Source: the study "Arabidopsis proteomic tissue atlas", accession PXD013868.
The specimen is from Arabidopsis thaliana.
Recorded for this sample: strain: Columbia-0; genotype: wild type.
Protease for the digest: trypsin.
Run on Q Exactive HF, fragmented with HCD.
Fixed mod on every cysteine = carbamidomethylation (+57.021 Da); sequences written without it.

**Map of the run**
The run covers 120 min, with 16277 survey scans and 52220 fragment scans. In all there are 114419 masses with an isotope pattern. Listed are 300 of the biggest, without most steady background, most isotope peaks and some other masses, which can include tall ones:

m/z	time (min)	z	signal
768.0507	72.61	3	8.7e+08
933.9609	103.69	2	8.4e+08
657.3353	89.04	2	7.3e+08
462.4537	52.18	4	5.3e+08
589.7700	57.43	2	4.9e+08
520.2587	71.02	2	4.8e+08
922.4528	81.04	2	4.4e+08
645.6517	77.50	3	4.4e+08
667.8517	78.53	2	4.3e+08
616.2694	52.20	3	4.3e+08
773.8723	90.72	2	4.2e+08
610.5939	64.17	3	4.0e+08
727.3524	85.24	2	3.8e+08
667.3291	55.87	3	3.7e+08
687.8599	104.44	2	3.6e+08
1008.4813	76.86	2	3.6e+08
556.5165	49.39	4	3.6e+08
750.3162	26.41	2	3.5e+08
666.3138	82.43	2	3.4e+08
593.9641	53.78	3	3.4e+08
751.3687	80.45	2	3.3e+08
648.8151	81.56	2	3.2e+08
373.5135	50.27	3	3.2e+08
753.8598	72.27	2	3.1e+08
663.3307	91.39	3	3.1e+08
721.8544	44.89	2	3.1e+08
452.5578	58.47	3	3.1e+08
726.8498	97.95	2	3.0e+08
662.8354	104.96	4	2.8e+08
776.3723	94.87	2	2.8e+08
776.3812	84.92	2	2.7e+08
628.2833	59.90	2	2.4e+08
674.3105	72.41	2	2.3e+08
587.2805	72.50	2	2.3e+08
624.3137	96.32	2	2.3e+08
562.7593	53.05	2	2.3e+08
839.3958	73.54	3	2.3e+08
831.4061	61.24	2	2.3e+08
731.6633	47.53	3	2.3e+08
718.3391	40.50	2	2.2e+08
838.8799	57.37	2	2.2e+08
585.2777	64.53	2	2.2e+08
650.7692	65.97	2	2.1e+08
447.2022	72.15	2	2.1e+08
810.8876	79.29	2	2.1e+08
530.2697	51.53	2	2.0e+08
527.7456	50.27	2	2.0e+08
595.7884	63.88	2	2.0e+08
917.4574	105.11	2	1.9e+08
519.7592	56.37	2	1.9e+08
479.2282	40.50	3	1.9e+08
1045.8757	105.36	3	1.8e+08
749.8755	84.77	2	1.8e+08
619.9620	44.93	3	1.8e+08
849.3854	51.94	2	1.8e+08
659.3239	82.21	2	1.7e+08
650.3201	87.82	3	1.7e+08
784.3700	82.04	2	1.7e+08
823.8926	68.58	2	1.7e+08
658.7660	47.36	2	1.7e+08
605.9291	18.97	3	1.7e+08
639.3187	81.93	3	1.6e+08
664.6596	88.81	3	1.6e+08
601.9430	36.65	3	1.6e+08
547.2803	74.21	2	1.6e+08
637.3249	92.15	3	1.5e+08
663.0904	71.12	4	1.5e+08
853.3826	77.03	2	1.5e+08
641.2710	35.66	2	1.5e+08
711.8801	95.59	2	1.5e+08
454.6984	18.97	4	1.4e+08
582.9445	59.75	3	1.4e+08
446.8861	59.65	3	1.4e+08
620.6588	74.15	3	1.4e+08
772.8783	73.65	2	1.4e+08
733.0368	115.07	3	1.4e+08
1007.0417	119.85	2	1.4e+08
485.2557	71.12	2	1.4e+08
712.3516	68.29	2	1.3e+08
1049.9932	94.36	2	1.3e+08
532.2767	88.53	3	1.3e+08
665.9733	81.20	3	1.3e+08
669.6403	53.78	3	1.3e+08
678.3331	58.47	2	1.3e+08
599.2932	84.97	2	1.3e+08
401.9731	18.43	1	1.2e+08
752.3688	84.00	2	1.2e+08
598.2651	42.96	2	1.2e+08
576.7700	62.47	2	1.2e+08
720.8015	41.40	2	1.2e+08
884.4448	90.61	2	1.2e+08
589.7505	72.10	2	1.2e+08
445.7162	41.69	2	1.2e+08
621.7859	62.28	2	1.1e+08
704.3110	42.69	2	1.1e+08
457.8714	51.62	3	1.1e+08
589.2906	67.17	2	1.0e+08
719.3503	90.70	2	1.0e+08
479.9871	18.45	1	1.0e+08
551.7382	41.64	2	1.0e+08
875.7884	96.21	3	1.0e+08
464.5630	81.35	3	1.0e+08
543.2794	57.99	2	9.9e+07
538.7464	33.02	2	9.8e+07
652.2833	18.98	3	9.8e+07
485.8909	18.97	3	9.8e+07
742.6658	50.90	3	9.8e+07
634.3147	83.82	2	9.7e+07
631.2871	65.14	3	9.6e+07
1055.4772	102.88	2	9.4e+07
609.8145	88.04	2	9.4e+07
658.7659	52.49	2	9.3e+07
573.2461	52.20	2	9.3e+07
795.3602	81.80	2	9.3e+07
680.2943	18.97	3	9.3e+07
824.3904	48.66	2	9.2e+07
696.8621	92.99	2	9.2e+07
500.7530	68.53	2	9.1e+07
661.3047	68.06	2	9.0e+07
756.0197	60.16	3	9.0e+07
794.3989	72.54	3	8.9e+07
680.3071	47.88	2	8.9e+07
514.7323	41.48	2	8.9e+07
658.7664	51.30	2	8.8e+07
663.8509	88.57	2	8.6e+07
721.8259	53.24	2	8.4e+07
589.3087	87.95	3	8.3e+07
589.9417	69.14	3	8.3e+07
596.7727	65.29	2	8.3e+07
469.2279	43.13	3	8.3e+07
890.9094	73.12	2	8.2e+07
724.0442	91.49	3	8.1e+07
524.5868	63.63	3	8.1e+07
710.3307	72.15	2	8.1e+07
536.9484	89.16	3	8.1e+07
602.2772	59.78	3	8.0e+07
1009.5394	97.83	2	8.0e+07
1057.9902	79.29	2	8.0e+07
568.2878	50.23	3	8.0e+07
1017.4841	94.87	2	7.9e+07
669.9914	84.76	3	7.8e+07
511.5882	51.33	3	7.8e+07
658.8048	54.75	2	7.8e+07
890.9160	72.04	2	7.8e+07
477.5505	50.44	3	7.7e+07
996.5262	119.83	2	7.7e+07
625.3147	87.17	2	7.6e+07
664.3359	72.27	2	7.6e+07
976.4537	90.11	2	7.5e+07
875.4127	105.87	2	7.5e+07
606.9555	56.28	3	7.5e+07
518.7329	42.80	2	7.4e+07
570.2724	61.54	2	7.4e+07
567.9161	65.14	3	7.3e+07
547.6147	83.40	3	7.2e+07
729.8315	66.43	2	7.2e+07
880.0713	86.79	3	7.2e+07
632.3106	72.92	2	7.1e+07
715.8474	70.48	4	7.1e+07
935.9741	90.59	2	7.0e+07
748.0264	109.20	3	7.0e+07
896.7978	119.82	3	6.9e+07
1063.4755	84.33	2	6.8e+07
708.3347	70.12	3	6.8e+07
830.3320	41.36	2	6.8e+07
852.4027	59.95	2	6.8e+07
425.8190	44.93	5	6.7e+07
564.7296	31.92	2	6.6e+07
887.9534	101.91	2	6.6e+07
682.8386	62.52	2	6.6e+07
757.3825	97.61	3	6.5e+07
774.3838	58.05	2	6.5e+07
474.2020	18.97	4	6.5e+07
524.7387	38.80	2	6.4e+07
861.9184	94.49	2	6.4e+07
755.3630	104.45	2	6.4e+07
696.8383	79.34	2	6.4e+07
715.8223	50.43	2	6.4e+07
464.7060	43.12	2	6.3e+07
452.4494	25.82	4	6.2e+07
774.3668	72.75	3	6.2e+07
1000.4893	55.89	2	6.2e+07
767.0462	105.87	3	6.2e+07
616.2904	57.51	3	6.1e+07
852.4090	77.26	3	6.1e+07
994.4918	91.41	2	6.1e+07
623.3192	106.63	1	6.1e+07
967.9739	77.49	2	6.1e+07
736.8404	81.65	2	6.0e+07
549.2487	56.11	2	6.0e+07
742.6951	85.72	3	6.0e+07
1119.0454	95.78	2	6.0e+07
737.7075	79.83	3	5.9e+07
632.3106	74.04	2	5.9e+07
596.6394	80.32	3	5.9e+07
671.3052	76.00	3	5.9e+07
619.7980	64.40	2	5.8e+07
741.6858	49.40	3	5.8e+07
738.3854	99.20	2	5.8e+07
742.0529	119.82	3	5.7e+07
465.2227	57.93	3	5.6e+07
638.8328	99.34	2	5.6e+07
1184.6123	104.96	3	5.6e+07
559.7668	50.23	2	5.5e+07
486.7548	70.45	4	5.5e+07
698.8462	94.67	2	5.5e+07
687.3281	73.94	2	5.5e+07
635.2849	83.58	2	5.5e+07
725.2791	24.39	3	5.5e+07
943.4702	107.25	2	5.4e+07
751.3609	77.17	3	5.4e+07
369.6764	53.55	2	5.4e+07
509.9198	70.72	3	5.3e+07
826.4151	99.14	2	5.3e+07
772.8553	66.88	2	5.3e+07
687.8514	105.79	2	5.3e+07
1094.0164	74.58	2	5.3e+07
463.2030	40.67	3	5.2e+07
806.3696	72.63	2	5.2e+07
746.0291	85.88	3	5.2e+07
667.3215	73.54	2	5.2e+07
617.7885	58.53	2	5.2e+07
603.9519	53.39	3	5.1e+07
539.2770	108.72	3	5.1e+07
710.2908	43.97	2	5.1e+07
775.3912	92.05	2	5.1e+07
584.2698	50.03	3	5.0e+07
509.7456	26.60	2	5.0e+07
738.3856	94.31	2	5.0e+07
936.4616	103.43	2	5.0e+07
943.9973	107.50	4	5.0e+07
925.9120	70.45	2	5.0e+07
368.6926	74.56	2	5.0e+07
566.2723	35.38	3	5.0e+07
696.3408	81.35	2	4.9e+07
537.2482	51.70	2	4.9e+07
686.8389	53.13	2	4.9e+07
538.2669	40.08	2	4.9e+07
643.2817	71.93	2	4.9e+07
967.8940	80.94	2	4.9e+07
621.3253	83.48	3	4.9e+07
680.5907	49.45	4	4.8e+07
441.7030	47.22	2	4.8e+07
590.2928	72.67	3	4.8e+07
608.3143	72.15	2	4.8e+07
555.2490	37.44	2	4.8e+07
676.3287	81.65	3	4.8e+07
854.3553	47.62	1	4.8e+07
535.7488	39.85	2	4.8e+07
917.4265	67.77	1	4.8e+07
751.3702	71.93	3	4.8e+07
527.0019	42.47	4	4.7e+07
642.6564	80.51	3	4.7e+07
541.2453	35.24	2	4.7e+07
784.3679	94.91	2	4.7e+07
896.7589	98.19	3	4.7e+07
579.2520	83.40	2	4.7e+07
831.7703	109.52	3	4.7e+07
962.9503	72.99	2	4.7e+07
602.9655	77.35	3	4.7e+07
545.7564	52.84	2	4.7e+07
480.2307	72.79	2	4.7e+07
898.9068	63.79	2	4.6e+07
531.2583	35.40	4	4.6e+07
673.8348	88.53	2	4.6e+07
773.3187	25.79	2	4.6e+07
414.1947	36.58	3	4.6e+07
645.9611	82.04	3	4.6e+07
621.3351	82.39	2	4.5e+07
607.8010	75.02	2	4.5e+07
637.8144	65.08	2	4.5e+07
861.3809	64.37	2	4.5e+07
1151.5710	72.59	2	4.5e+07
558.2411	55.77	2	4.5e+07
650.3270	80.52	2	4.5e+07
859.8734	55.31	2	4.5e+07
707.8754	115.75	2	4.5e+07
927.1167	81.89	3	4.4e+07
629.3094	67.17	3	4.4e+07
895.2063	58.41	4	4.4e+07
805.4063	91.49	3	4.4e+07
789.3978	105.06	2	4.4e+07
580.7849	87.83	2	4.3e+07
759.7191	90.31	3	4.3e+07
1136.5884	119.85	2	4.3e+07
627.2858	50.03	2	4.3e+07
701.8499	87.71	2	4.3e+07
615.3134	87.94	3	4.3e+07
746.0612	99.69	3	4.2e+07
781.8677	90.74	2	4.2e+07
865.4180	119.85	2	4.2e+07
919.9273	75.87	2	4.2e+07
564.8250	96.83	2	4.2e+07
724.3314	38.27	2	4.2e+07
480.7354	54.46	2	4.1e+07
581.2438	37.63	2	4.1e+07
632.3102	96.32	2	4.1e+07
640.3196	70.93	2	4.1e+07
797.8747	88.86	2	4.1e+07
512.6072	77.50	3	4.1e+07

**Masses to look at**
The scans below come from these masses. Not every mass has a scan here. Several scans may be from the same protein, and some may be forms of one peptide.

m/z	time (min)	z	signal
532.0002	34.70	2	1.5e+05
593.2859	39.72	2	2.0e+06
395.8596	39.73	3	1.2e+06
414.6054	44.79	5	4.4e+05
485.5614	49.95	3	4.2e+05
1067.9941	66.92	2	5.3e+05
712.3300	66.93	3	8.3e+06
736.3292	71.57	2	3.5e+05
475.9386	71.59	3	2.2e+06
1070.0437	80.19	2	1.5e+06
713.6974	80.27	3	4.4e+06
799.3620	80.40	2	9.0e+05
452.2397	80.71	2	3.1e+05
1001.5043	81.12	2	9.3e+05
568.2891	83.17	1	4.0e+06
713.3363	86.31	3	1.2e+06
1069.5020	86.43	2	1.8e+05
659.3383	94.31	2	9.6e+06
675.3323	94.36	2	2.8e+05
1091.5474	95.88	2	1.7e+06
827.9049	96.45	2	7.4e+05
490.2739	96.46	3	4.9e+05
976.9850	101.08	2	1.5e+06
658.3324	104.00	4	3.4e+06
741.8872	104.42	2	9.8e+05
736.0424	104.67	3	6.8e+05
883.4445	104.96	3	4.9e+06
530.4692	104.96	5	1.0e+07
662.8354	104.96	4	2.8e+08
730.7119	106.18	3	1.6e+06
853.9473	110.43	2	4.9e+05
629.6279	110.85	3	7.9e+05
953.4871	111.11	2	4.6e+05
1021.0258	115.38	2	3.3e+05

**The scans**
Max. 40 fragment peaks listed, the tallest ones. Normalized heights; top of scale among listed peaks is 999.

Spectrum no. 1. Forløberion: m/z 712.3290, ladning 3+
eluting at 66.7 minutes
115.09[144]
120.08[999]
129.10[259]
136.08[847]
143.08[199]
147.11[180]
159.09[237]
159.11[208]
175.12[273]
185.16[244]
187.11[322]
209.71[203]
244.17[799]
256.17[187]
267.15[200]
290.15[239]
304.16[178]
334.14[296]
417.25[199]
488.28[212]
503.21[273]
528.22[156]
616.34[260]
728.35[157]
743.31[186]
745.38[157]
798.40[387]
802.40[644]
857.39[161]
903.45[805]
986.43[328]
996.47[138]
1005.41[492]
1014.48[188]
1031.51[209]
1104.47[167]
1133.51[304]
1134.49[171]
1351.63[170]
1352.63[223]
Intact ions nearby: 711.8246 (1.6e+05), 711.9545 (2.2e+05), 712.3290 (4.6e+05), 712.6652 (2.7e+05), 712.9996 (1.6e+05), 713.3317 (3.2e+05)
Peak assignments:
ion	m/z
y1 +R	175.12
y2 +E	304.16
y3 +L	417.25
y4 +A	488.28
y5 +Q	616.34
y6 +E	745.38
y7 +G	802.40
y8 +T	903.45
y9 +Q	1031.51
b4	528.22
b6 +NT	743.31
b8 +FD	1005.41
b8(2+)	503.21
b9 +V	1104.47
y9-NH3	1014.48
imm F	120.08
What it could be:
#1 FDHQNTFDVQTGEQALER [99%]
From: ABC transporter G family member 7 (ABCG7, Q9ZU35)

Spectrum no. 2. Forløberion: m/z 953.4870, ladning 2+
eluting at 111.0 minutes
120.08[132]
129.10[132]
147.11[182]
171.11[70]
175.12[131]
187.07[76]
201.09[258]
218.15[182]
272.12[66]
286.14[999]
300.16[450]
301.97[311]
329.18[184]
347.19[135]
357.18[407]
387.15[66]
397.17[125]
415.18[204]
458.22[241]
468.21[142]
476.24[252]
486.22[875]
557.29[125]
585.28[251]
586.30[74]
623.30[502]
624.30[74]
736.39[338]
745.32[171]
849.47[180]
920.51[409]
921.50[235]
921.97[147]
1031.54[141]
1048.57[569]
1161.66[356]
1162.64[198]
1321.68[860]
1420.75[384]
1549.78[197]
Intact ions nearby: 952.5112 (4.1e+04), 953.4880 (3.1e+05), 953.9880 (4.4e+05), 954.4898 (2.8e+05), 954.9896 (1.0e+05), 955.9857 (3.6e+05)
Peak assignments:
ion	m/z
y1 +K	147.11
y2 +A	218.15
y3 +E	347.19
y4 +E	476.24
y5 +F	623.30
y6 +L	736.39
y7 +L	849.47
y8 +A	920.51
y9 +Q	1048.57
y10 +I	1161.66
y11 +C	1321.68
y12 +V	1420.75
y13 +E	1549.78
b2 +AD	187.07
b3 +V	286.14
b4 +A	357.18
b5 +E	486.22
b6 +V	585.28
b7 +C	745.32
y1-H2O	129.10
y3-H2O	329.18
y4-H2O	458.22
y9-NH3	1031.54
b5-H2O	468.21
a6	557.29
int VA	171.11
int AE	201.09
int VAE	300.16
int DVAE	415.18
imm F	120.08
What it could be:
#1 ADVAEVCIQALLFEEAK [99%]
From: Uncharacterized protein At5g02240 (At5g02240, Q94EG6)

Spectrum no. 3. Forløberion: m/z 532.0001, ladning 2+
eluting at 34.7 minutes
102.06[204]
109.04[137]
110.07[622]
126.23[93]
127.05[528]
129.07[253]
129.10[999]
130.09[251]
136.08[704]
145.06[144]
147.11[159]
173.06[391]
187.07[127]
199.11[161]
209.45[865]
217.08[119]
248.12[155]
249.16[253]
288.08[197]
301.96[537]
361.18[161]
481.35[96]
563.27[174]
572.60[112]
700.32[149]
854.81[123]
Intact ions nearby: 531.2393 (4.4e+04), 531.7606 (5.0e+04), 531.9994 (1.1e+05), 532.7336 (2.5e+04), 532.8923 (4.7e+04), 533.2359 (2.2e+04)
Peak assignments: no assignments
What it could be: no peptide assigned

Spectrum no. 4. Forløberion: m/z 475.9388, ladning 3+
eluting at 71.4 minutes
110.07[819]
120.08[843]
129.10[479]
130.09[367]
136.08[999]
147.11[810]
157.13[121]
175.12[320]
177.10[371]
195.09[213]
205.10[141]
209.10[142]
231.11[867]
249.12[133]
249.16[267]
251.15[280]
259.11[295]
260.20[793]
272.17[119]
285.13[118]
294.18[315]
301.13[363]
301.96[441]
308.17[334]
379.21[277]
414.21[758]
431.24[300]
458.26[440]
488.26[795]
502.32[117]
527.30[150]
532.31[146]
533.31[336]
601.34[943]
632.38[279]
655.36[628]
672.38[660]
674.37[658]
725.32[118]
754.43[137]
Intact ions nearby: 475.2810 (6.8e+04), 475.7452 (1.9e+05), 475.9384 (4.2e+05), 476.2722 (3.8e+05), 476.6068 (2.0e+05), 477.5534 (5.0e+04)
Peak assignments:
ion	m/z
y1 +K	147.11
y2 +F	294.18
y3 +H	431.24
y4 +G	488.26
y5 +L	601.34
y6 +A	672.38
b3 +LYH	414.21
b4 +L	527.30
b5 +Q	655.36
b6 +V	754.43
y1-H2O	129.10
y1-NH3	130.09
a2	249.16
int GH	195.09
int HL	251.15
int HF	285.13
int YH	301.13
int LGH	308.17
int HLQ	379.21
imm H	110.07
imm F	120.08
imm Y	136.08
What it could be:
#1 LYHLQVALGHFK [99%]
From: Glutathione S-transferase DHAR1, mitochondrial (DHAR1, Q9FWR4)

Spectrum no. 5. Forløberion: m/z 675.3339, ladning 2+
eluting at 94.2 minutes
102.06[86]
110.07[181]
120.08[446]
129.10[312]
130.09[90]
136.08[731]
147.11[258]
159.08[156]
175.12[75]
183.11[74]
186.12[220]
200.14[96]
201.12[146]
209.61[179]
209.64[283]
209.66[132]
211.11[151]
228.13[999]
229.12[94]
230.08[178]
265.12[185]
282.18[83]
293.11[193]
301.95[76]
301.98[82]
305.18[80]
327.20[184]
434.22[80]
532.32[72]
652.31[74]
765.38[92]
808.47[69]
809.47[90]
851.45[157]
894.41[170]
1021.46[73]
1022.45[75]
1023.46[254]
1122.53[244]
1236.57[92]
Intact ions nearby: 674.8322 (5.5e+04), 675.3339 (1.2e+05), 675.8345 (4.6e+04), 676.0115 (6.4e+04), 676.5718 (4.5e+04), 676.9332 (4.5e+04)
Peak assignments:
ion	m/z
y1 +K	147.11
y3 +SA	305.18
y4 +E	434.22
y6 +LW[Dioxidation]	765.38
y7 +E	894.41
y8 +E	1023.46
y9 +V	1122.53
y10 +N	1236.57
b2 +IN	228.13
b3 +V	327.20
y1-H2O	129.10
y1-NH3	130.09
y2-NH3	201.12
b2-NH3	211.11
a2	200.14
int SA	159.08
int VE	229.12
imm E	102.06
What it could be:
#1 INVEELW[Dioxidation]ESAK [90%]
From: O-fucosyltransferase 1 (OFUT1, Q8W486)

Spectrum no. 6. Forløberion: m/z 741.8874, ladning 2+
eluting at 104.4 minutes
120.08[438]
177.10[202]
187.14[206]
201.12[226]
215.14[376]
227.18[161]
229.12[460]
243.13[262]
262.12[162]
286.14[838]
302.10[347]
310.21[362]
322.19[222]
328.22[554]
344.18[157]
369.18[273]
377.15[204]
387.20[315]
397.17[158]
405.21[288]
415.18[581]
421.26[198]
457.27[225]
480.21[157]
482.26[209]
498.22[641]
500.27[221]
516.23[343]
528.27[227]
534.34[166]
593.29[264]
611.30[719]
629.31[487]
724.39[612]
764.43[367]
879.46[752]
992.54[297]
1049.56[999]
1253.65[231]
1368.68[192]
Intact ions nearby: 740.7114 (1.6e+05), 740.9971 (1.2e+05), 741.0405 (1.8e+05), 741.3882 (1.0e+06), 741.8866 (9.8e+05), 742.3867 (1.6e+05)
Peak assignments:
ion	m/z
y2 +FR	322.19
y3 +V	421.26
y4 +I	534.34
y6 +TE	764.43
y7 +D	879.46
y8 +L	992.54
y9 +G	1049.56
y11 +GF	1253.65
y12 +D	1368.68
b2 +ID	229.12
b3 +G	286.14
a2	201.12
int GFG	262.12
int TEI	344.18
int DGFG	377.15
imm F	120.08
What it could be:
#1 IDGFGLDTEIVFR via the M+1 peak [99%]
From: hypothetical protein (At4g24805, A0A178UXY1)

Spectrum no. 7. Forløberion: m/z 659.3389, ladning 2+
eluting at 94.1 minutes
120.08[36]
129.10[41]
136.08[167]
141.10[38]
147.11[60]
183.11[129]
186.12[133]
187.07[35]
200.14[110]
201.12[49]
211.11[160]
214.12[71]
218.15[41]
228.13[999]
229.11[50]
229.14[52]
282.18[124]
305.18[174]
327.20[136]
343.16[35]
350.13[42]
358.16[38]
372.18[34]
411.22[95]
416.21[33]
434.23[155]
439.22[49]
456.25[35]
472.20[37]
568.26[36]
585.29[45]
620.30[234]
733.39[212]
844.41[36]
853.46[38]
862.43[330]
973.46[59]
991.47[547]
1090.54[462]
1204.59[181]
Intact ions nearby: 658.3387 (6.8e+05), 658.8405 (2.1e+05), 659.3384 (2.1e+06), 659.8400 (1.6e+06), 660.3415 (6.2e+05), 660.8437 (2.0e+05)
Relative to scan 5, this peptide measures about 31.99 Da lighter. The peaks in common include that scan's b2, b3, y1, y3 and y4. Moved by the same mass: scan 5's y6 to 733.39, y7 to 862.43, y8 to 991.47, y9 to 1090.54, y10 to 1204.59.
Peak assignments:
ion	m/z
y1 +K	147.11
y2 +A	218.15
y3 +S	305.18
y4 +E	434.23
y5 +W	620.30
y6 +L	733.39
y7 +E	862.43
y8 +E	991.47
y9 +V	1090.54
y10 +N	1204.59
b2 +IN	228.13
b3 +V	327.20
b4 +E	456.25
b5 +E	585.29
y1-H2O	129.10
y2-NH3	201.12
y4-H2O	416.21
y7-H2O	844.41
y8-H2O	973.46
b2-NH3	211.11
b4-NH3	439.22
b5-NH3	568.26
a2	200.14
int NV-CO	186.12
int NV	214.12
int NVE	343.16
int VEE	358.16
int EEL	372.18
int NVEE	472.20
What it could be:
#1 INVEELWESAK [99%]
From: O-fucosyltransferase 1 (OFUT1, Q8W486)

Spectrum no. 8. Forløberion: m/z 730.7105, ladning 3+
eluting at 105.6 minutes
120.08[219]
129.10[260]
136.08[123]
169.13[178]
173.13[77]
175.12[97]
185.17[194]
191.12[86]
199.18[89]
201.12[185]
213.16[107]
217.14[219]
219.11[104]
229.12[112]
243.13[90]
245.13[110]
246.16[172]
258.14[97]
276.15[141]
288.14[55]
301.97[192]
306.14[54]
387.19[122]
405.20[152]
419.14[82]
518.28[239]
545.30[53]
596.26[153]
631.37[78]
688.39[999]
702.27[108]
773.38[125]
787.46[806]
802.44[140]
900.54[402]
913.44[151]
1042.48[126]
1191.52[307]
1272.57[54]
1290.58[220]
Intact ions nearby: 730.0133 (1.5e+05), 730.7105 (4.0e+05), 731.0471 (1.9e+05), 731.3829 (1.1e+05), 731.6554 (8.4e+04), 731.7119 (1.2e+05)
Peak assignments:
ion	m/z
y2 +EK	276.15
y3 +E	405.20
y4 +L	518.28
y5 +I	631.37
y6 +G	688.39
y7 +V	787.46
y8 +I	900.54
b2 +ID	229.12
b6	773.38
b6(2+)	387.19
b10	1191.52
b10(2+)	596.26
b11 +V	1290.58
y1-H2O	129.10
y2-H2O	258.14
b11-H2O	1272.57
a2	201.12
int VI-CO	185.17
int VI	213.16
int LE	243.13
int TDSD	419.14
What it could be:
#1 IDDKW[Oxidation]VTDSDVIVGILEEK [70%]
#2 something unlisted [30%]
From: Glutathione S-transferase DHAR1, mitochondrial (DHAR1, Q9FWR4), if the peptide is right

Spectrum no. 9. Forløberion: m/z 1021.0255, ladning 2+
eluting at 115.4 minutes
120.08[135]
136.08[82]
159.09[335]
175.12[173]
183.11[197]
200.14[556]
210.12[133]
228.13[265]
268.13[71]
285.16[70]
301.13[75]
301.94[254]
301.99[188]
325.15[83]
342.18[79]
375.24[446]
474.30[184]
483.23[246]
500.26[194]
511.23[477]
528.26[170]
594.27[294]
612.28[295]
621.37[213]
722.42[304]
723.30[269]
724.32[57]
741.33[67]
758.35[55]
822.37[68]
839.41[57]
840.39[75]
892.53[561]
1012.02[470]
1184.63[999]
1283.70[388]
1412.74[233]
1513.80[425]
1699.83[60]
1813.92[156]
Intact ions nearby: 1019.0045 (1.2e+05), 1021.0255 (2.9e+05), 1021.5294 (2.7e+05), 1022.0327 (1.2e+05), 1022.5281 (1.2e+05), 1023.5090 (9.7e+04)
Peak assignments:
ion	m/z
y1 +R	175.12
y3 +TV	375.24
y4 +V	474.30
y5 +F	621.37
y6 +T	722.42
y8 +GL	892.53
y10 +YE	1184.63
y11 +V	1283.70
y12 +E	1412.74
y13 +T	1513.80
y16 +GGW	1813.92
b2 +QV	228.13
b3 +G	285.16
b4 +G	342.18
b5 +W	528.26
b7 +TE	758.35
b2-H2O	210.12
b3-NH3	268.13
b4-NH3	325.15
b5-NH3	511.23
b6-NH3	612.28
b7-NH3	741.33
b8-H2O	839.41
b8-NH3	840.39
a2	200.14
a5	500.26
p-H2O(2+)	1012.02
int GGW	301.13
imm F	120.08
imm Y	136.08
imm W	159.09
What it could be:
#1 QVGGWTEVYEGLTFVTVR [99%]
From: Serine carboxypeptidase-like 25 (SCPL25, Q8L9Y0)

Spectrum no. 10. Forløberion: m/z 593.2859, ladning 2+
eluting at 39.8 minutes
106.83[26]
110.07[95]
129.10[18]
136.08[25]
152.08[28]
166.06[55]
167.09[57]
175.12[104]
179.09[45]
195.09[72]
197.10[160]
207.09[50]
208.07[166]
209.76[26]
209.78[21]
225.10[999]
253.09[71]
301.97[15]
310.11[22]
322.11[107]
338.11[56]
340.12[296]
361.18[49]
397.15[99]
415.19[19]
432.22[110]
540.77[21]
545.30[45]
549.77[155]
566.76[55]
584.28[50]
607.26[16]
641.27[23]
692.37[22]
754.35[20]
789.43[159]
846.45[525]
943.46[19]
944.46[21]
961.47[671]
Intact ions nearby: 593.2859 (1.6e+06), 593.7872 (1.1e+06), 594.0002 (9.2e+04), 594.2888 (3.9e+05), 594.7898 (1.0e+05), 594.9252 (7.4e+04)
Peak assignments:
ion	m/z
y1 +R	175.12
y3 +GE	361.18
y4 +A	432.22
y5 +I	545.30
y6 +F	692.37
y7 +P	789.43
y8 +G	846.45
y9 +D	961.47
y10(2+) +H	549.77
b2 +SH	225.10
b3 +D	340.12
b4 +G	397.15
b6 +PF	641.27
b7 +I	754.35
y4-NH3	415.19
y9-H2O	943.46
y10-H2O(2+)	540.77
b2-H2O	207.09
b3-H2O	322.11
a2	197.10
p-H2O(2+)	584.28
int HD	253.09
int HDG	310.11
imm H	110.07
y9-H2O 13C	944.46
What it could be:
#1 SHDGPFIAGER [99%]
From: Glutathione S-transferase DHAR1, mitochondrial (DHAR1, Q9FWR4)

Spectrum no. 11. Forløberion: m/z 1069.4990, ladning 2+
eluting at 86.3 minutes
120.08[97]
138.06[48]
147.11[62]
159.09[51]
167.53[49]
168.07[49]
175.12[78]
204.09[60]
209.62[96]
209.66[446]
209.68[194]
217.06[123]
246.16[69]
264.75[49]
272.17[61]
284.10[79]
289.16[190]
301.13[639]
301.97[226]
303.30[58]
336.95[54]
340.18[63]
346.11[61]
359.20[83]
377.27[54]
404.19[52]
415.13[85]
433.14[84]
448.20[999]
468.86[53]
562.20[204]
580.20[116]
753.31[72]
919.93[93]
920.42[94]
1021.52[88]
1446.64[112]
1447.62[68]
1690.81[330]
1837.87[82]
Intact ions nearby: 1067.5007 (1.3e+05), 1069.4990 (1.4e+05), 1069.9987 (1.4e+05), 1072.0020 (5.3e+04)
Peak assignments:
ion	m/z
y1 +R	175.12
y2 +N	289.16
y3 +D	404.19
y15	1690.81
y16 +F	1837.87
b2 +YH	301.13
b3 +F	448.20
imm F	120.08
What it could be:
#1 YHFPFLETNGNVTVDDNR [90%]
From: Flavin-containing monooxygenase FMO GS-OX-like 4 (At1g62600, Q94BV5)

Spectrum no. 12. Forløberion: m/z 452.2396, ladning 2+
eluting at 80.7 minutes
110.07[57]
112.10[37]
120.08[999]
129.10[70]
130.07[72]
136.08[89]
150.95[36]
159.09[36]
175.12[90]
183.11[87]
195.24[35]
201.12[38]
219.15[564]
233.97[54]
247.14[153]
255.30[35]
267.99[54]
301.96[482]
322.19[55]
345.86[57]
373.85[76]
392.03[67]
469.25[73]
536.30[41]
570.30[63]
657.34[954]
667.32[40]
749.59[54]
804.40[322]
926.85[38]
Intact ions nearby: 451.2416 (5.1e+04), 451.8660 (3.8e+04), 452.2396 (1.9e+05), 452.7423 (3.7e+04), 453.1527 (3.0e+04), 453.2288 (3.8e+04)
Peak assignments:
ion	m/z
y1 +R	175.12
y2 +F	322.19
y3 +F	469.25
y4 +T	570.30
y5 +S	657.34
y6 +F	804.40
b2 +VF	247.14
a2	219.15
imm F	120.08
What it could be:
#1 VFSTFFR [99%]
From: hypothetical protein (At4g24805, A0A178UXY1)

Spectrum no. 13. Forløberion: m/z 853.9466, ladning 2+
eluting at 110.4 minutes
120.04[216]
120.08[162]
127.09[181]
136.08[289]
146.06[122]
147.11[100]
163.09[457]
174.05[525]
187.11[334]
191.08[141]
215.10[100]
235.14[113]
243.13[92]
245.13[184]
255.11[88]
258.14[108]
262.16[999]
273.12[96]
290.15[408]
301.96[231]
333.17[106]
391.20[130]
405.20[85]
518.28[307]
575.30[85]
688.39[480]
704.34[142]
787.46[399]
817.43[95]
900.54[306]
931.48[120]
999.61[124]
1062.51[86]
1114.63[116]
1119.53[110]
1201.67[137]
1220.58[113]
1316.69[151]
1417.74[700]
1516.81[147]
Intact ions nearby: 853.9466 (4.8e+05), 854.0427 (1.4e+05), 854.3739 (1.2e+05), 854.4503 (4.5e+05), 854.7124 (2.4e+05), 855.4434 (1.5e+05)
Peak assignments:
ion	m/z
y1 +K	147.11
y3 +EE	405.20
y4 +L	518.28
y6 +GI	688.39
y7 +V	787.46
y8 +I	900.54
y9 +V	999.61
y10 +D	1114.63
y11 +S	1201.67
y12 +D	1316.69
y13 +T	1417.74
y14 +V	1516.81
b2 +W[Trp->Kynurenin]V	290.15
b3 +T	391.20
y2-H2O	258.14
a1	163.09
a2	262.16
int DV-CO	187.11
int DV	215.10
int LE	243.13
What it could be:
#1 W[Trp->Kynurenin]VTDSDVIVGILEEK [90%]
From: Glutathione S-transferase DHAR1, mitochondrial (DHAR1, Q9FWR4)

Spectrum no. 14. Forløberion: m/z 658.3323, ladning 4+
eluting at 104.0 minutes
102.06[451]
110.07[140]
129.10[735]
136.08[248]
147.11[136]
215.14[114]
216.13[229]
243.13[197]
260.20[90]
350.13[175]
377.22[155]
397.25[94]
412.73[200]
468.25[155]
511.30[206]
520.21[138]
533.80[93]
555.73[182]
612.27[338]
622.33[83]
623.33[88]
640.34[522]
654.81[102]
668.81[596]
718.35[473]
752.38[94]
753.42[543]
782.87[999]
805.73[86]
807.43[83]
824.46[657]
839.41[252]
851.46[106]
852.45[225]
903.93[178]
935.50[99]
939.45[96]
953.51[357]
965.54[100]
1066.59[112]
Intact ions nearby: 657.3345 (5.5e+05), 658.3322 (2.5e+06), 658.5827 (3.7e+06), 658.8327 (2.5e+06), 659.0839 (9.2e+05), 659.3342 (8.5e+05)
Peak assignments:
ion	m/z
y1 +K	147.11
y2 +L	260.20
y3 +H	397.25
y4 +N	511.30
y5 +E	640.34
y6 +L	753.42
y6(2+)	377.22
y7 +A	824.46
y7(2+)	412.73
y8 +E	953.51
y9 +L	1066.59
y9(2+)	533.80
y22(3+)	805.73
b2 +SK	216.13
b10(2+)	520.21
b11(2+) +A	555.73
b12(2+) +L	612.27
b13(2+) +L	668.81
b14(2+) +V	718.35
b15(2+) +E	782.87
b16(2+) +L	839.41
b17(2+) +E	903.93
b18(2+) +A	939.45
y1-H2O	129.10
y5-H2O	622.33
y7-NH3	807.43
y8-H2O	935.50
y8-H2O(2+)	468.25
int EL-CO	215.14
int EL	243.13
imm E	102.06
imm H	110.07
What it could be:
#1 SKDSND[Dehydrated]GSEHALLVELEALENHLK [30%]
#2 SKD[Dehydrated]SNDGSEHALLVELEALENHLK [30%]
#3 SKDS[Dehydrated]NDGSEHALLVELEALENHLK [15%]
#4 SKDSNDGS[Dehydrated]EHALLVELEALENHLK [15%]
#5 something unlisted [10%]
Positional isomers that this scan does not fully resolve.
From: Glutathione S-transferase DHAR1, mitochondrial (DHAR1, Q9FWR4)

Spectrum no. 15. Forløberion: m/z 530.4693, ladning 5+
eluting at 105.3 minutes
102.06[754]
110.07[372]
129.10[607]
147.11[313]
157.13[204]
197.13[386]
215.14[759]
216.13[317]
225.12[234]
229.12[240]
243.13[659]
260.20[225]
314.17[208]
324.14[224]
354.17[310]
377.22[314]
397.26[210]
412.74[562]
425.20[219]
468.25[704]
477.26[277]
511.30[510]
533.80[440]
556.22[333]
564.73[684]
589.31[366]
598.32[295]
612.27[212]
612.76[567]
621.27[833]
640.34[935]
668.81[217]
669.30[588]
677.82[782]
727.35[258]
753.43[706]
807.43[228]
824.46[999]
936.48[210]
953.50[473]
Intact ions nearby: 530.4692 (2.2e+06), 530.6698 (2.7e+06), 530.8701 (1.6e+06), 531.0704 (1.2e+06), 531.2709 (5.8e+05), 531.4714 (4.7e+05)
Peak assignments:
ion	m/z
y1 +K	147.11
y2 +L	260.20
y3 +H	397.26
y4 +N	511.30
y5 +E	640.34
y6 +L	753.43
y6(2+)	377.22
y7 +A	824.46
y7(2+)	412.74
y8 +E	953.50
y8(2+)	477.26
y9(2+) +L	533.80
y10(2+) +E	598.32
b2 +SK	216.13
b6(2+)	324.14
b11(2+)	564.73
b12(2+) +L	621.27
b13(2+) +L	677.82
b14(2+) +V	727.35
y1-H2O	129.10
y7-NH3	807.43
y8-NH3	936.48
y8-H2O(2+)	468.25
y10-H2O(2+)	589.31
b11-NH3(2+)	556.22
b12-H2O(2+)	612.27
b12-NH3(2+)	612.76
b13-H2O(2+)	668.81
b13-NH3(2+)	669.30
int EL-CO	215.14
int EL-H2O	225.12
int VE	229.12
int EL	243.13
int LEA	314.17
imm E	102.06
imm H	110.07
What it could be:
#1 SKDSNDGSEHALLVELEALENHLK [99%]
From: Glutathione S-transferase DHAR1, mitochondrial (DHAR1, Q9FWR4)

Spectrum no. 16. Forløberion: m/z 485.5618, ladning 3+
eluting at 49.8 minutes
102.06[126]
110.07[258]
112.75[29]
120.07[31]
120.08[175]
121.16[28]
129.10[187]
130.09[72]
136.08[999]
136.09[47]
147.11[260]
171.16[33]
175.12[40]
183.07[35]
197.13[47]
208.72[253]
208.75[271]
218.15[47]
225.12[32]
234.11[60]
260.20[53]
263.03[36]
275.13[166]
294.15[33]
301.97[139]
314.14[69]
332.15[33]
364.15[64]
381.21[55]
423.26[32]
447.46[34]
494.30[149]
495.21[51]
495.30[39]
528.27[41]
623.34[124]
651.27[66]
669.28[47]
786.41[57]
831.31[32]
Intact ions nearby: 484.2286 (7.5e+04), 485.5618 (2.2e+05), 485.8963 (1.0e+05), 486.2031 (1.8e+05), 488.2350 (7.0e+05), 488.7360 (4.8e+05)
Peak assignments:
ion	m/z
y1 +K	147.11
y2 +I	260.20
y3 +Y	423.26
y4 +A	494.30
y5 +E	623.34
y6 +Y	786.41
b2 +HH	275.13
b3 +G	332.15
b4 +Y	495.21
b6 +SS	669.28
y1-H2O	129.10
y1-NH3	130.09
b3-H2O	314.14
b6-H2O	651.27
int YEA	364.15
imm E	102.06
imm H	110.07
imm Y	136.08
What it could be:
#1 HHGYSSYEAYIK [99%]
From: hypothetical protein (At4g24805, A0A178UXY1)

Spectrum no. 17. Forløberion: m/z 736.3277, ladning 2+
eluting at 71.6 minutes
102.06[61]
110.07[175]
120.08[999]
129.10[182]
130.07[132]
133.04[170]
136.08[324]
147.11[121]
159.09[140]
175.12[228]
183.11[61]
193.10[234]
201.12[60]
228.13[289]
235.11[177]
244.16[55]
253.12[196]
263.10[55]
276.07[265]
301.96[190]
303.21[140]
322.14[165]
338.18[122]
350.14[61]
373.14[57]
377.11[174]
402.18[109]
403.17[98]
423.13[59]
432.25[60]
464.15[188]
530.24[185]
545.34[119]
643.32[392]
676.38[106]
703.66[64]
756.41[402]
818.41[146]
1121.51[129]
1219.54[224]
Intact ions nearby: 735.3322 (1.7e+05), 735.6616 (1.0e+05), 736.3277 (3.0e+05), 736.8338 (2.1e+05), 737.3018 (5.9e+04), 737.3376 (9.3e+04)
Peak assignments:
ion	m/z
y2 +FS	253.12
b3 +TYH	402.18
b4 +Q	530.24
b5 +L	643.32
b6 +I	756.41
b10	1219.54
y2-H2O	235.11
y3-H2O	350.14
int IS-H2O	183.11
int IS	201.12
int DF	263.10
int CD	276.07
int TCD	377.11
int CDF	423.13
int STCD	464.15
imm H	110.07
imm F	120.08
imm C(cam)	133.04
imm Y	136.08
What it could be:
#1 TYHQLISTCDFS [85%]
#2 something unlisted [15%]
From: Serine carboxypeptidase-like 25 (SCPL25, Q8L9Y0)

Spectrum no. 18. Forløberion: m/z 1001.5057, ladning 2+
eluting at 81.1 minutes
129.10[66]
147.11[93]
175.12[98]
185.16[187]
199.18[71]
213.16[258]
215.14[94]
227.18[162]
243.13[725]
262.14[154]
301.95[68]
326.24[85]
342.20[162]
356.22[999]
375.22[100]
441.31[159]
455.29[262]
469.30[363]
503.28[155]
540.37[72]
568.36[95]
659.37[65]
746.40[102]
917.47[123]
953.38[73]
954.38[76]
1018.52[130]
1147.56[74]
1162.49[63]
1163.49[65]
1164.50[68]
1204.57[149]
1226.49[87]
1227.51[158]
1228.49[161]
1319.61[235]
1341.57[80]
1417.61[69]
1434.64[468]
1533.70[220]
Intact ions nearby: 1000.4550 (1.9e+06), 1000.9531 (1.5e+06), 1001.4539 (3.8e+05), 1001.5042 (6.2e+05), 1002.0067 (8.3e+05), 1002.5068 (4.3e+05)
Peak assignments:
ion	m/z
y1 +K	147.11
y2 +D	262.14
y3 +L	375.22
y4 +Q	503.28
y6 +GV	659.37
y7 +S	746.40
y9 +GN	917.47
y10 +T	1018.52
y11 +E	1147.56
y12 +G	1204.57
y13 +N[Deamidated]	1319.61
y14 +D	1434.64
y15 +V	1533.70
b2 +LE	243.13
b3 +L	356.22
b4 +L	469.30
y1-H2O	129.10
y14-NH3	1417.61
a2	215.14
int LV-CO	185.16
int LL-CO	199.18
int LV	213.16
int LL	227.18
int LLV	326.24
int ELLV	455.29
What it could be:
#1 LELLVDN[Deamidated]GETGNSGVQLDK [99%]
From: ABC transporter G family member 7 (ABCG7, Q9ZU35)

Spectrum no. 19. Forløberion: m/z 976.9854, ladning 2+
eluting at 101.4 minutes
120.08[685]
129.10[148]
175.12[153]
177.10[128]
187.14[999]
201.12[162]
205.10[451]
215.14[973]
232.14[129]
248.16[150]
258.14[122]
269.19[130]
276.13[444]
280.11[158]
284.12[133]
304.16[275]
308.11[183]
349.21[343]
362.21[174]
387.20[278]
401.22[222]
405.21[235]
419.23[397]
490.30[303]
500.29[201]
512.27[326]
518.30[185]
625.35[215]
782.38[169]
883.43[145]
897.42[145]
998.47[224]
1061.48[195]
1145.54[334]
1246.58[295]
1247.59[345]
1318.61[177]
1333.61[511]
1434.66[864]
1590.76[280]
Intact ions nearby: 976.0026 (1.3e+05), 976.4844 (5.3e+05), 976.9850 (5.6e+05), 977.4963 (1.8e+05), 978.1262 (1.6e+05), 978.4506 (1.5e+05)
Peak assignments:
ion	m/z
y2 +TK	248.16
y3 +T	349.21
y4 +Y	512.27
y5 +L	625.35
y7 +EE	883.43
y8 +D	998.47
y9 +F	1145.54
y10 +T	1246.58
y11 +S	1333.61
y12 +T	1434.66
y14 +GV	1590.76
b2 +TL	215.14
b3 +F	362.21
b4 +G	419.23
b5 +V	518.30
y1-H2O	129.10
b4-H2O	401.22
b5-H2O	500.29
a2	187.14
a5	490.30
int FG-CO	177.10
int VT	201.12
int FG	205.10
int GVT	258.14
int FGV	304.16
int FGVT	405.21
imm F	120.08
y10 13C	1247.59
What it could be:
#1 TLFGVTSTFDEELYTTK via the M+1 peak [99%]
From: Polyadenylate-binding protein-interacting protein 3 (CID3, Q8L793)

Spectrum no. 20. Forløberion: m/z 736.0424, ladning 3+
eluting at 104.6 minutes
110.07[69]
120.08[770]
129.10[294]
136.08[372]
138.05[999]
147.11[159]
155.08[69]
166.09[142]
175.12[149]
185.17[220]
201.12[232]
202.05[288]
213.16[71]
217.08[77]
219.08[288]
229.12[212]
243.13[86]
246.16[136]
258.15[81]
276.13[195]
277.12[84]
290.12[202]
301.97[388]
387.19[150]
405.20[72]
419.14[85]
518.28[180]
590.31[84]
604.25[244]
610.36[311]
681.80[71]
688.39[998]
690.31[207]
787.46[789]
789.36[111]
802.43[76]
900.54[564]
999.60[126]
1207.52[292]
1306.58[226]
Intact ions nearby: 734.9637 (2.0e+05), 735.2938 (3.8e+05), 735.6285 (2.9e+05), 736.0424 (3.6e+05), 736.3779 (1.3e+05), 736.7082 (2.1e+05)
Compared with scan 13, this peptide measures about 499.23 Da heavier. Shared peaks include scan 13's y1, y3, y4, y6, y7, y8 and y9.
Peak assignments:
ion	m/z
y1 +K	147.11
y3 +EE	405.20
y4 +L	518.28
y6 +GI	688.39
y7 +V	787.46
y8 +I	900.54
y9 +V	999.60
b2 +ID	229.12
b5 +DKW[Dioxidation]	690.31
b10	1207.52
b10(2+)	604.25
b11 +V	1306.58
y1-H2O	129.10
y2-H2O	258.15
y3-H2O	387.19
a2	201.12
int VI-CO	185.17
int VI	213.16
int TD	217.08
int LE	243.13
int TDSD	419.14
What it could be:
#1 IDDKW[Dioxidation]VTDSDVIVGILEEK [85%]
#2 something unlisted [15%]
From: Glutathione S-transferase DHAR1, mitochondrial (DHAR1, Q9FWR4)

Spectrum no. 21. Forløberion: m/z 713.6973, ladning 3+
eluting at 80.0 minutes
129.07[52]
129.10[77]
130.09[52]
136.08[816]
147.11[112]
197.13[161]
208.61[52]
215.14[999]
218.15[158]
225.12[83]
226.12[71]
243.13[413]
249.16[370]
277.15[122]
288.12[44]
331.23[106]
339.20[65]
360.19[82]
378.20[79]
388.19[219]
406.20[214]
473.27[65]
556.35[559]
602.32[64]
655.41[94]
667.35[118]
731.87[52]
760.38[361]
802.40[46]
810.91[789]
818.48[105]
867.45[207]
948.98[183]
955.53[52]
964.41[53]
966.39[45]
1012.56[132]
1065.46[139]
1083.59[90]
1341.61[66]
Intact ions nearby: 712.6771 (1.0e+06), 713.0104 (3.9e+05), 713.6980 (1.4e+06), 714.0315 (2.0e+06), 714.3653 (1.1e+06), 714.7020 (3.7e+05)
Peak assignments:
ion	m/z
y1 +K	147.11
y2 +A	218.15
y3 +L	331.23
y5 +PQ	556.35
y6 +V	655.41
y7 +Y	818.48
y8 +H	955.53
y9 +G	1012.56
y10 +A	1083.59
y12(2+) +SY	667.35
y13(2+) +E	731.87
y14(2+) +G	760.38
y15(2+) +T	810.91
y16(2+) +I	867.45
y17(2+) +Y	948.98
b2 +EI	243.13
b3 +Y	406.20
y1-H2O	129.10
y1-NH3	130.09
y15-NH3(2+)	802.40
b2-H2O	225.12
b3-H2O	388.19
b5-H2O	602.32
a2	215.14
a3	378.20
int AG	129.07
int VP	197.13
int PQ	226.12
int IY-CO	249.16
int IY	277.15
int TGE	288.12
int PQL	339.20
int YVP	360.19
imm Y	136.08
What it could be:
#1 EIYITGESYAGHYVPQLAK [99%]
From: Serine carboxypeptidase-like 25 (SCPL25, Q8L9Y0)

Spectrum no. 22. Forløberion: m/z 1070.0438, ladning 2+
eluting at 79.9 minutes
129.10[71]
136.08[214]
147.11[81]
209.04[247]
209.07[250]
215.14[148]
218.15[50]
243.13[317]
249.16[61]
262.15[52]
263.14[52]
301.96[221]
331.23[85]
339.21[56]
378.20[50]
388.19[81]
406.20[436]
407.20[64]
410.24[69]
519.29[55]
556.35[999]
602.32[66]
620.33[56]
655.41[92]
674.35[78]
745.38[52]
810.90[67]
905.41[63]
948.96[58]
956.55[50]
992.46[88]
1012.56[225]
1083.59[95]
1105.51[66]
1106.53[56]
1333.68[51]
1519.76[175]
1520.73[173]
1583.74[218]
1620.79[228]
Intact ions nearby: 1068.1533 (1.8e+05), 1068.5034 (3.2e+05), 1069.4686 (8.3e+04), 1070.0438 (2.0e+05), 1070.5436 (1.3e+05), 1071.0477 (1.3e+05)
The same neutral mass as scan 21, at another charge and at about the same time. The peaks in common include that scan's y2, y3, y5, y6, y9, y10, y15(2+) and y17(2+).
Peak assignments:
ion	m/z
y1 +K	147.11
y2 +A	218.15
y3 +L	331.23
y5 +PQ	556.35
y6 +V	655.41
y9 +GHY	1012.56
y10 +A	1083.59
y12 +SY	1333.68
y14 +GE	1519.76
y15 +T	1620.79
y15(2+)	810.90
y17(2+) +YI	948.96
b2 +EI	243.13
b3 +Y	406.20
b5 +IT	620.33
b14	1583.74
y1-H2O	129.10
b3-H2O	388.19
b5-H2O	602.32
a2	215.14
a3	378.20
int YV	263.14
int PQL	339.21
int PQLA	410.24
imm Y	136.08
What it could be:
#1 EIYITGESYAGHYVPQLAK [99%]
From: Serine carboxypeptidase-like 25 (SCPL25, Q8L9Y0)

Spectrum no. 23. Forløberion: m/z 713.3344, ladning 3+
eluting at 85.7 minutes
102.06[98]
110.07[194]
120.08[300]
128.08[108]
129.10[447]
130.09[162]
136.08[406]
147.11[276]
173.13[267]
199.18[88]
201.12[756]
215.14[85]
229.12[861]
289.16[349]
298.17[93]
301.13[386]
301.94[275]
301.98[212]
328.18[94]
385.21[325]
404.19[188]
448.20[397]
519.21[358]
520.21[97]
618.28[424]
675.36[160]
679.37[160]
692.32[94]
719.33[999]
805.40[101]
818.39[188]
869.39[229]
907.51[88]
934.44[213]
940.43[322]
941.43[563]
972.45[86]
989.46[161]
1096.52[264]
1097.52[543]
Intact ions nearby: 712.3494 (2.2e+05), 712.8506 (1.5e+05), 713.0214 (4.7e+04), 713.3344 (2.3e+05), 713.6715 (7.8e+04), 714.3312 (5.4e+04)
The same neutral mass as scan 11, in a different charge state. Shared peaks include that scan's b2, b3, y2 and y3.
Peak assignments:
ion	m/z
y2 +NR	289.16
y3 +D	404.19
y4 +D	519.21
y5 +V	618.28
y6 +T	719.33
y7 +V	818.39
y9 +GN	989.46
b2 +YH	301.13
b3 +F	448.20
b5 +PF	692.32
b6 +L	805.40
b7 +E	934.44
y9-NH3	972.45
int VT-CO	173.13
int VT	201.12
imm E	102.06
imm H	110.07
imm F	120.08
imm Y	136.08
What it could be:
#1 YHFPFLETNGNVTVDDNR [99%]
From: Flavin-containing monooxygenase FMO GS-OX-like 4 (At1g62600, Q94BV5)

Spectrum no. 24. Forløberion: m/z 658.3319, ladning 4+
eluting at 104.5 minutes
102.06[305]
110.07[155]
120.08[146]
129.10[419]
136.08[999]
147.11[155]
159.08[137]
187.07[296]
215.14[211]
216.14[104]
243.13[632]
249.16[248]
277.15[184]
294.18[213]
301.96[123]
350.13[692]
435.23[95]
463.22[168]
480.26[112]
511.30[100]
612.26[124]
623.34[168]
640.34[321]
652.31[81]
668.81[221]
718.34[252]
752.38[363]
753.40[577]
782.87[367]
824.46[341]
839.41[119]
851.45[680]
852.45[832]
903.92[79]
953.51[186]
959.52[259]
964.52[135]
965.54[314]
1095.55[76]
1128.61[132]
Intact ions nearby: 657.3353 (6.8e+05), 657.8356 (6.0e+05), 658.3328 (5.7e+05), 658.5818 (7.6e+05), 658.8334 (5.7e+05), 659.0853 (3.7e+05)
Peak assignments:
ion	m/z
y1 +K	147.11
y4 +NHL	511.30
y5 +E	640.34
y7 +AL	824.46
y8 +E	953.51
b2 +SK	216.14
b12(2+)	612.26
b13(2+) +L	668.81
b14(2+) +V	718.34
b15(2+) +E	782.87
b16(2+) +L	839.41
b17(2+) +E	903.92
y1-H2O	129.10
y17-NH3(2+)	964.52
imm E	102.06
imm H	110.07
What it could be:
#1 SKD[Dehydrated]SNDGSEHALLVELEALENHLK [10%]
#2 SKDSND[Dehydrated]GSEHALLVELEALENHLK [10%]
#3 SKDS[Dehydrated]NDGSEHALLVELEALENHLK [5%]
#4 SKDSNDGS[Dehydrated]EHALLVELEALENHLK [5%]
#5 something unlisted [70%]
Positional isomers that this scan does not fully resolve.
From: Glutathione S-transferase DHAR1, mitochondrial (DHAR1, Q9FWR4), if the peptide is right

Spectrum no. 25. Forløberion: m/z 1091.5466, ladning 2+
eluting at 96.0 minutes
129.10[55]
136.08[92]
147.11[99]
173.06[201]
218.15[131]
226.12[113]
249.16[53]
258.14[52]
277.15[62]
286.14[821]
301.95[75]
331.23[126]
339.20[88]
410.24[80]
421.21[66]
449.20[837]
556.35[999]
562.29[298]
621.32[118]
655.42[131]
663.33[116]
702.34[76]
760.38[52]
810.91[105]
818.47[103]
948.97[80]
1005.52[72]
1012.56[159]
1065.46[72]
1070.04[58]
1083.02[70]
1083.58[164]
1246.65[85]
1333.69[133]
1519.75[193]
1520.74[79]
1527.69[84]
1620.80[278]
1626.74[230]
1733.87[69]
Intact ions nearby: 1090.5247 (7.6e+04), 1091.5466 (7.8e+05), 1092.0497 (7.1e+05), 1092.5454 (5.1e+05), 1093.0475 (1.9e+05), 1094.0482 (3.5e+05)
Relative to scan 22, the neutral mass is about 43.01 Da heavier. The peaks in common include scan 22's y5, y6, y9, y12, y14, y15, y15(2+) and y17(2+). Moved by the same mass: scan 22's b2 to 286.14, b3 to 449.20, b5 to 663.33, b14 to 1626.74.
Peak assignments:
ion	m/z
y1 +K	147.11
y2 +A	218.15
y3 +L	331.23
y5 +PQ	556.35
y6 +V	655.42
y7 +Y	818.47
y9 +GH	1012.56
y11 +YA	1246.65
y12 +S	1333.69
y14 +GE	1519.75
y14(2+)	760.38
y15 +T	1620.80
y15(2+)	810.91
y16 +I	1733.87
y17(2+) +Y	948.97
y18(2+) +I	1005.52
b1 +[Carbamyl]-E	173.06
b2 +I	286.14
b3 +Y	449.20
b4 +I	562.29
b5 +T	663.33
b13	1527.69
b14 +V	1626.74
y1-H2O	129.10
b6-H2O	702.34
a2	258.14
a3	421.21
p-NH3(2+)	1083.02
int PQ	226.12
int IY-CO	249.16
int IY	277.15
int PQL	339.20
int PQLA	410.24
imm Y	136.08
What it could be:
#1 [Carbamyl]-EIYITGESYAGHYVPQLAK [90%]
From: Serine carboxypeptidase-like 25 (SCPL25, Q8L9Y0)

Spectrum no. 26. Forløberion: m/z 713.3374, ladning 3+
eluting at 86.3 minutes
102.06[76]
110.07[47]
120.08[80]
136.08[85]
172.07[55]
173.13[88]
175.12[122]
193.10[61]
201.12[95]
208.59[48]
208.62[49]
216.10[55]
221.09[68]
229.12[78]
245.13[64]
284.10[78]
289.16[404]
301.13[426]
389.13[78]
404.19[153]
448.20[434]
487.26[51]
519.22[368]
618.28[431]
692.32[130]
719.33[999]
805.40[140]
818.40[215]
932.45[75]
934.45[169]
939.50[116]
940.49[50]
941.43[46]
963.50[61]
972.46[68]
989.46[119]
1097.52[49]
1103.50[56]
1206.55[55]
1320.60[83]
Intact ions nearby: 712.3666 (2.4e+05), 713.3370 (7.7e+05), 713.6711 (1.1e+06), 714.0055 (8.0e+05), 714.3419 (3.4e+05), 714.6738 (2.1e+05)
The same neutral mass as scan 11, at another charge and at about the same time. Recurring here: that scan's b2, b3, y1, y2 and y3.
Peak assignments:
ion	m/z
y1 +R	175.12
y2 +N	289.16
y3 +D	404.19
y4 +D	519.22
y5 +V	618.28
y6 +T	719.33
y7 +V	818.40
y8 +N	932.45
y9 +G	989.46
y10 +N	1103.50
b2 +YH	301.13
b3 +F	448.20
b5 +PF	692.32
b6 +L	805.40
b7 +E	934.45
b11	1320.60
int NG	172.07
int VT-CO	173.13
int VT	201.12
int TN	216.10
int FP	245.13
int PFLE	487.26
imm E	102.06
imm H	110.07
imm F	120.08
imm Y	136.08
What it could be:
#1 YHFPFLETNGNVTVDDNR [99%]
From: Flavin-containing monooxygenase FMO GS-OX-like 4 (At1g62600, Q94BV5)

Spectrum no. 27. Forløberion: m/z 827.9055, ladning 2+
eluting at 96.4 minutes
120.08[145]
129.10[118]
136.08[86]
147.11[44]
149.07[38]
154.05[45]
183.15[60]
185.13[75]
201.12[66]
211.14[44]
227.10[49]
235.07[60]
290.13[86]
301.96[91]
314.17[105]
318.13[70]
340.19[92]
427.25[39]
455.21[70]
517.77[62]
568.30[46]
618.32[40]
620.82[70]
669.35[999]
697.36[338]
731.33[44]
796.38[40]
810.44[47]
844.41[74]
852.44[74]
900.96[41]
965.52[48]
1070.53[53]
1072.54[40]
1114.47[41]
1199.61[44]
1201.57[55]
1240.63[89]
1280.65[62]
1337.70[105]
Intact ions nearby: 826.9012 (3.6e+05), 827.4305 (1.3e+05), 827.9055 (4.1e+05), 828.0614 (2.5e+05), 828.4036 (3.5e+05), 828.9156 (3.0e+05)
Peak assignments:
ion	m/z
y9	1072.54
y11 +PA	1240.63
y11(2+)	620.82
y12 +P	1337.70
y12(2+)	669.35
b2 +WM	318.13
a2	290.13
What it could be:
#1 WMPPATGELRPDVW [60%]
#2 something unlisted [40%]
From: NADH dehydrogenase [ubiquinone] 1 alpha subcomplex subunit 13-A (MEE4, Q8RWA7) (or a close relative), if the peptide is right

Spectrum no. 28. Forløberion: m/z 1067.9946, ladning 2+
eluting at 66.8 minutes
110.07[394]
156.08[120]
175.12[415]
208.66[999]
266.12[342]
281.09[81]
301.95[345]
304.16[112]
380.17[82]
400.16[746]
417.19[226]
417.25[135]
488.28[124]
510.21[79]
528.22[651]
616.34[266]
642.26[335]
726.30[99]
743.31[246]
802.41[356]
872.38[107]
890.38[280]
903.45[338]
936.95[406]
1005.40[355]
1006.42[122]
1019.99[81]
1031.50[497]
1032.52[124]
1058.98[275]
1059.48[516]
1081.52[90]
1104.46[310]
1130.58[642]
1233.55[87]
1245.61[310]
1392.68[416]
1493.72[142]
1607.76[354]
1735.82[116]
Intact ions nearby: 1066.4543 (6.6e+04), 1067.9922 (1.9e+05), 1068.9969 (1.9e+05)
Same neutral mass as scan 1, at another charge and at about the same time. The peaks in common include that scan's y1, y2, y3, y4, y5, y7, y8 and y9.
Peak assignments:
ion	m/z
y1 +R	175.12
y2 +E	304.16
y3 +L	417.25
y4 +A	488.28
y5 +Q	616.34
y7 +GE	802.41
y8 +T	903.45
y9 +Q	1031.50
y10 +V	1130.58
y11 +D	1245.61
y12 +F	1392.68
y13 +T	1493.72
y14 +N	1607.76
y15 +Q	1735.82
y16(2+) +H	936.95
b3 +FDH	400.16
b4 +Q	528.22
b5 +N	642.26
b6 +T	743.31
b7 +F	890.38
b8 +D	1005.40
b9 +V	1104.46
b4-H2O	510.21
b7-H2O	872.38
p-H2O(2+)	1058.98
p-NH3(2+)	1059.48
int HQ	266.12
int HQN	380.17
imm H	110.07
What it could be:
#1 FDHQNTFDVQTGEQALER [99%]
From: ABC transporter G family member 7 (ABCG7, Q9ZU35)

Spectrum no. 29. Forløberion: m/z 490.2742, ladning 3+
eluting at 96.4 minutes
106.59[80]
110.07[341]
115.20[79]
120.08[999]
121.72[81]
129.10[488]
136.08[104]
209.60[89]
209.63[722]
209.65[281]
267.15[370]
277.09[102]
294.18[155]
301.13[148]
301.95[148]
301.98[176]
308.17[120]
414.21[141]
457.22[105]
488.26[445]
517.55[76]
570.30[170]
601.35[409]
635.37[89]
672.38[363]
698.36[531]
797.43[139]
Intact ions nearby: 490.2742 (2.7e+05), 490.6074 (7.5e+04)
Compared with scan 4, this peptide measures about 43.01 Da heavier. The peaks in common include that scan's y2, y4, y5 and y6. Shifted by that mass: scan 4's b3 to 457.22, b4 to 570.30, b5 to 698.36, b6 to 797.43.
Peak assignments:
ion	m/z
y2 +FK	294.18
y4 +GH	488.26
y5 +L	601.35
y6 +A	672.38
b3 +[Carbamyl]-LYH	457.22
b4 +L	570.30
b5 +Q	698.36
b6 +V	797.43
y3-NH3	414.21
a1	129.10
int YH	301.13
int LGH	308.17
imm H	110.07
imm F	120.08
imm Y	136.08
What it could be:
#1 [Carbamyl]-LYHLQVALGHFK [70%]
#2 something unlisted [30%]
From: Glutathione S-transferase DHAR1, mitochondrial (DHAR1, Q9FWR4), if the peptide is right

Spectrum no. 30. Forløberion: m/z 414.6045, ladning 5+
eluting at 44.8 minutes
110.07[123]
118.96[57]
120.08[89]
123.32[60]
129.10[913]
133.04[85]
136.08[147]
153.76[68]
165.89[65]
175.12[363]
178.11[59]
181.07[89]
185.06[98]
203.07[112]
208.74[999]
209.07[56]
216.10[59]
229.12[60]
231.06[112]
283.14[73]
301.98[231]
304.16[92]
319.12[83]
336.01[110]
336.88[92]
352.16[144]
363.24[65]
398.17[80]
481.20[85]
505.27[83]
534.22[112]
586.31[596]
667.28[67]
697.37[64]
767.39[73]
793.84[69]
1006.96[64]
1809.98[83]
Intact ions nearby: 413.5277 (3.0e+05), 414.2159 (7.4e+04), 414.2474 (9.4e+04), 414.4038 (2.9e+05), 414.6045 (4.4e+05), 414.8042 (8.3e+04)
Peak assignments: no assignments
What it could be: unassigned

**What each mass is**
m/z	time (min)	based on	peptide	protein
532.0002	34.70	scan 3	unknown	-
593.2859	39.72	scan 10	SHDGPFIAGER	DHAR1
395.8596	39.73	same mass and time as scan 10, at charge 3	SHDGPFIAGER	DHAR1
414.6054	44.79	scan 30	unknown	-
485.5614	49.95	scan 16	HHGYSSYEAYIK	hypothetical protein (A0A178UXY1)
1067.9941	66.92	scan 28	FDHQNTFDVQTGEQALER	ABCG7
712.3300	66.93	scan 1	FDHQNTFDVQTGEQALER	ABCG7
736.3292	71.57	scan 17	TYHQLISTCDFS	SCPL25
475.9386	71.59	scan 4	LYHLQVALGHFK	DHAR1
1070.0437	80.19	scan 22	EIYITGESYAGHYVPQLAK	SCPL25
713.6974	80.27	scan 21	EIYITGESYAGHYVPQLAK	SCPL25
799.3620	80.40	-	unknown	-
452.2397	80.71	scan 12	VFSTFFR	hypothetical protein (A0A178UXY1)
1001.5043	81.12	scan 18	LELLVDN[Deamidated]GETGNSGVQLDK	ABCG7
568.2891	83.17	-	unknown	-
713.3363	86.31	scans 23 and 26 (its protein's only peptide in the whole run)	YHFPFLETNGNVTVDDNR	At1g62600 (rests on one peptide)
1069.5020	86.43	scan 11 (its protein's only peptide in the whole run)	YHFPFLETNGNVTVDDNR	At1g62600 (rests on one peptide)
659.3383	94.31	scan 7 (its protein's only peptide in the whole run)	INVEELWESAK	OFUT1 (rests on one peptide)
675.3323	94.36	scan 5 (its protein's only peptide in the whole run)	INVEELW[Dioxidation]ESAK	OFUT1 (rests on one peptide)
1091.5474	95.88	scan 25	[Carbamyl]-EIYITGESYAGHYVPQLAK	SCPL25
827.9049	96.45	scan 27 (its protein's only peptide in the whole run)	WMPPATGELRPDVW (uncertain)	MEE4 (or a close relative), if the peptide is right (rests on one peptide)
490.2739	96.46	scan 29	[Carbamyl]-LYHLQVALGHFK (uncertain)	DHAR1, if the peptide is right
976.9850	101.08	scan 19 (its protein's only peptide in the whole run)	TLFGVTSTFDEELYTTK via the M+1 peak	CID3 (rests on one peptide)
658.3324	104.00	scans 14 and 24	SKDSND[Dehydrated]GSEHALLVELEALENHLK (site uncertain)	DHAR1
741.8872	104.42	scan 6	IDGFGLDTEIVFR via the M+1 peak	hypothetical protein (A0A178UXY1)
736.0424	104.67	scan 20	IDDKW[Dioxidation]VTDSDVIVGILEEK	DHAR1
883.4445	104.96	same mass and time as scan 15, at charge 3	SKDSNDGSEHALLVELEALENHLK	DHAR1
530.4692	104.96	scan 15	SKDSNDGSEHALLVELEALENHLK	DHAR1
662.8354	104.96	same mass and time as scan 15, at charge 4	SKDSNDGSEHALLVELEALENHLK	DHAR1
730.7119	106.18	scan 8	IDDKW[Oxidation]VTDSDVIVGILEEK (uncertain)	DHAR1, if the peptide is right
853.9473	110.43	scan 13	W[Trp->Kynurenin]VTDSDVIVGILEEK	DHAR1
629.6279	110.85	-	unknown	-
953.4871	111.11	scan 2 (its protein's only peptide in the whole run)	ADVAEVCIQALLFEEAK	At5g02240 (rests on one peptide)
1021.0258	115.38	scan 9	QVGGWTEVYEGLTFVTVR	SCPL25

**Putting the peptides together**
- Scans 1, 18 and 28: 2 peptides of ABC transporter G family member 7 (ABCG7, Q9ZU35). These scans cover residues 608-625 and 665-683 of its 725 residues.
- Scans 4, 10, 13, 14, 15 and 20: 5 peptides of Glutathione S-transferase DHAR1, mitochondrial (DHAR1, Q9FWR4). These scans cover residues 65-83, 112-146 and 158-169 of its 213 residues. Scans 8, 24 and 29 may belong here too.
- Scans 6, 12 and 16: 3 peptides of hypothetical protein (At4g24805, A0A178UXY1). These scans cover residues 55-66, 92-98 and 231-243 of its 247 residues.
- Scans 9, 17, 21, 22 and 25: 3 peptides of Serine carboxypeptidase-like 25 (SCPL25, Q8L9Y0). These scans cover residues 178-196, 244-255 and 426-443 of its 473 residues.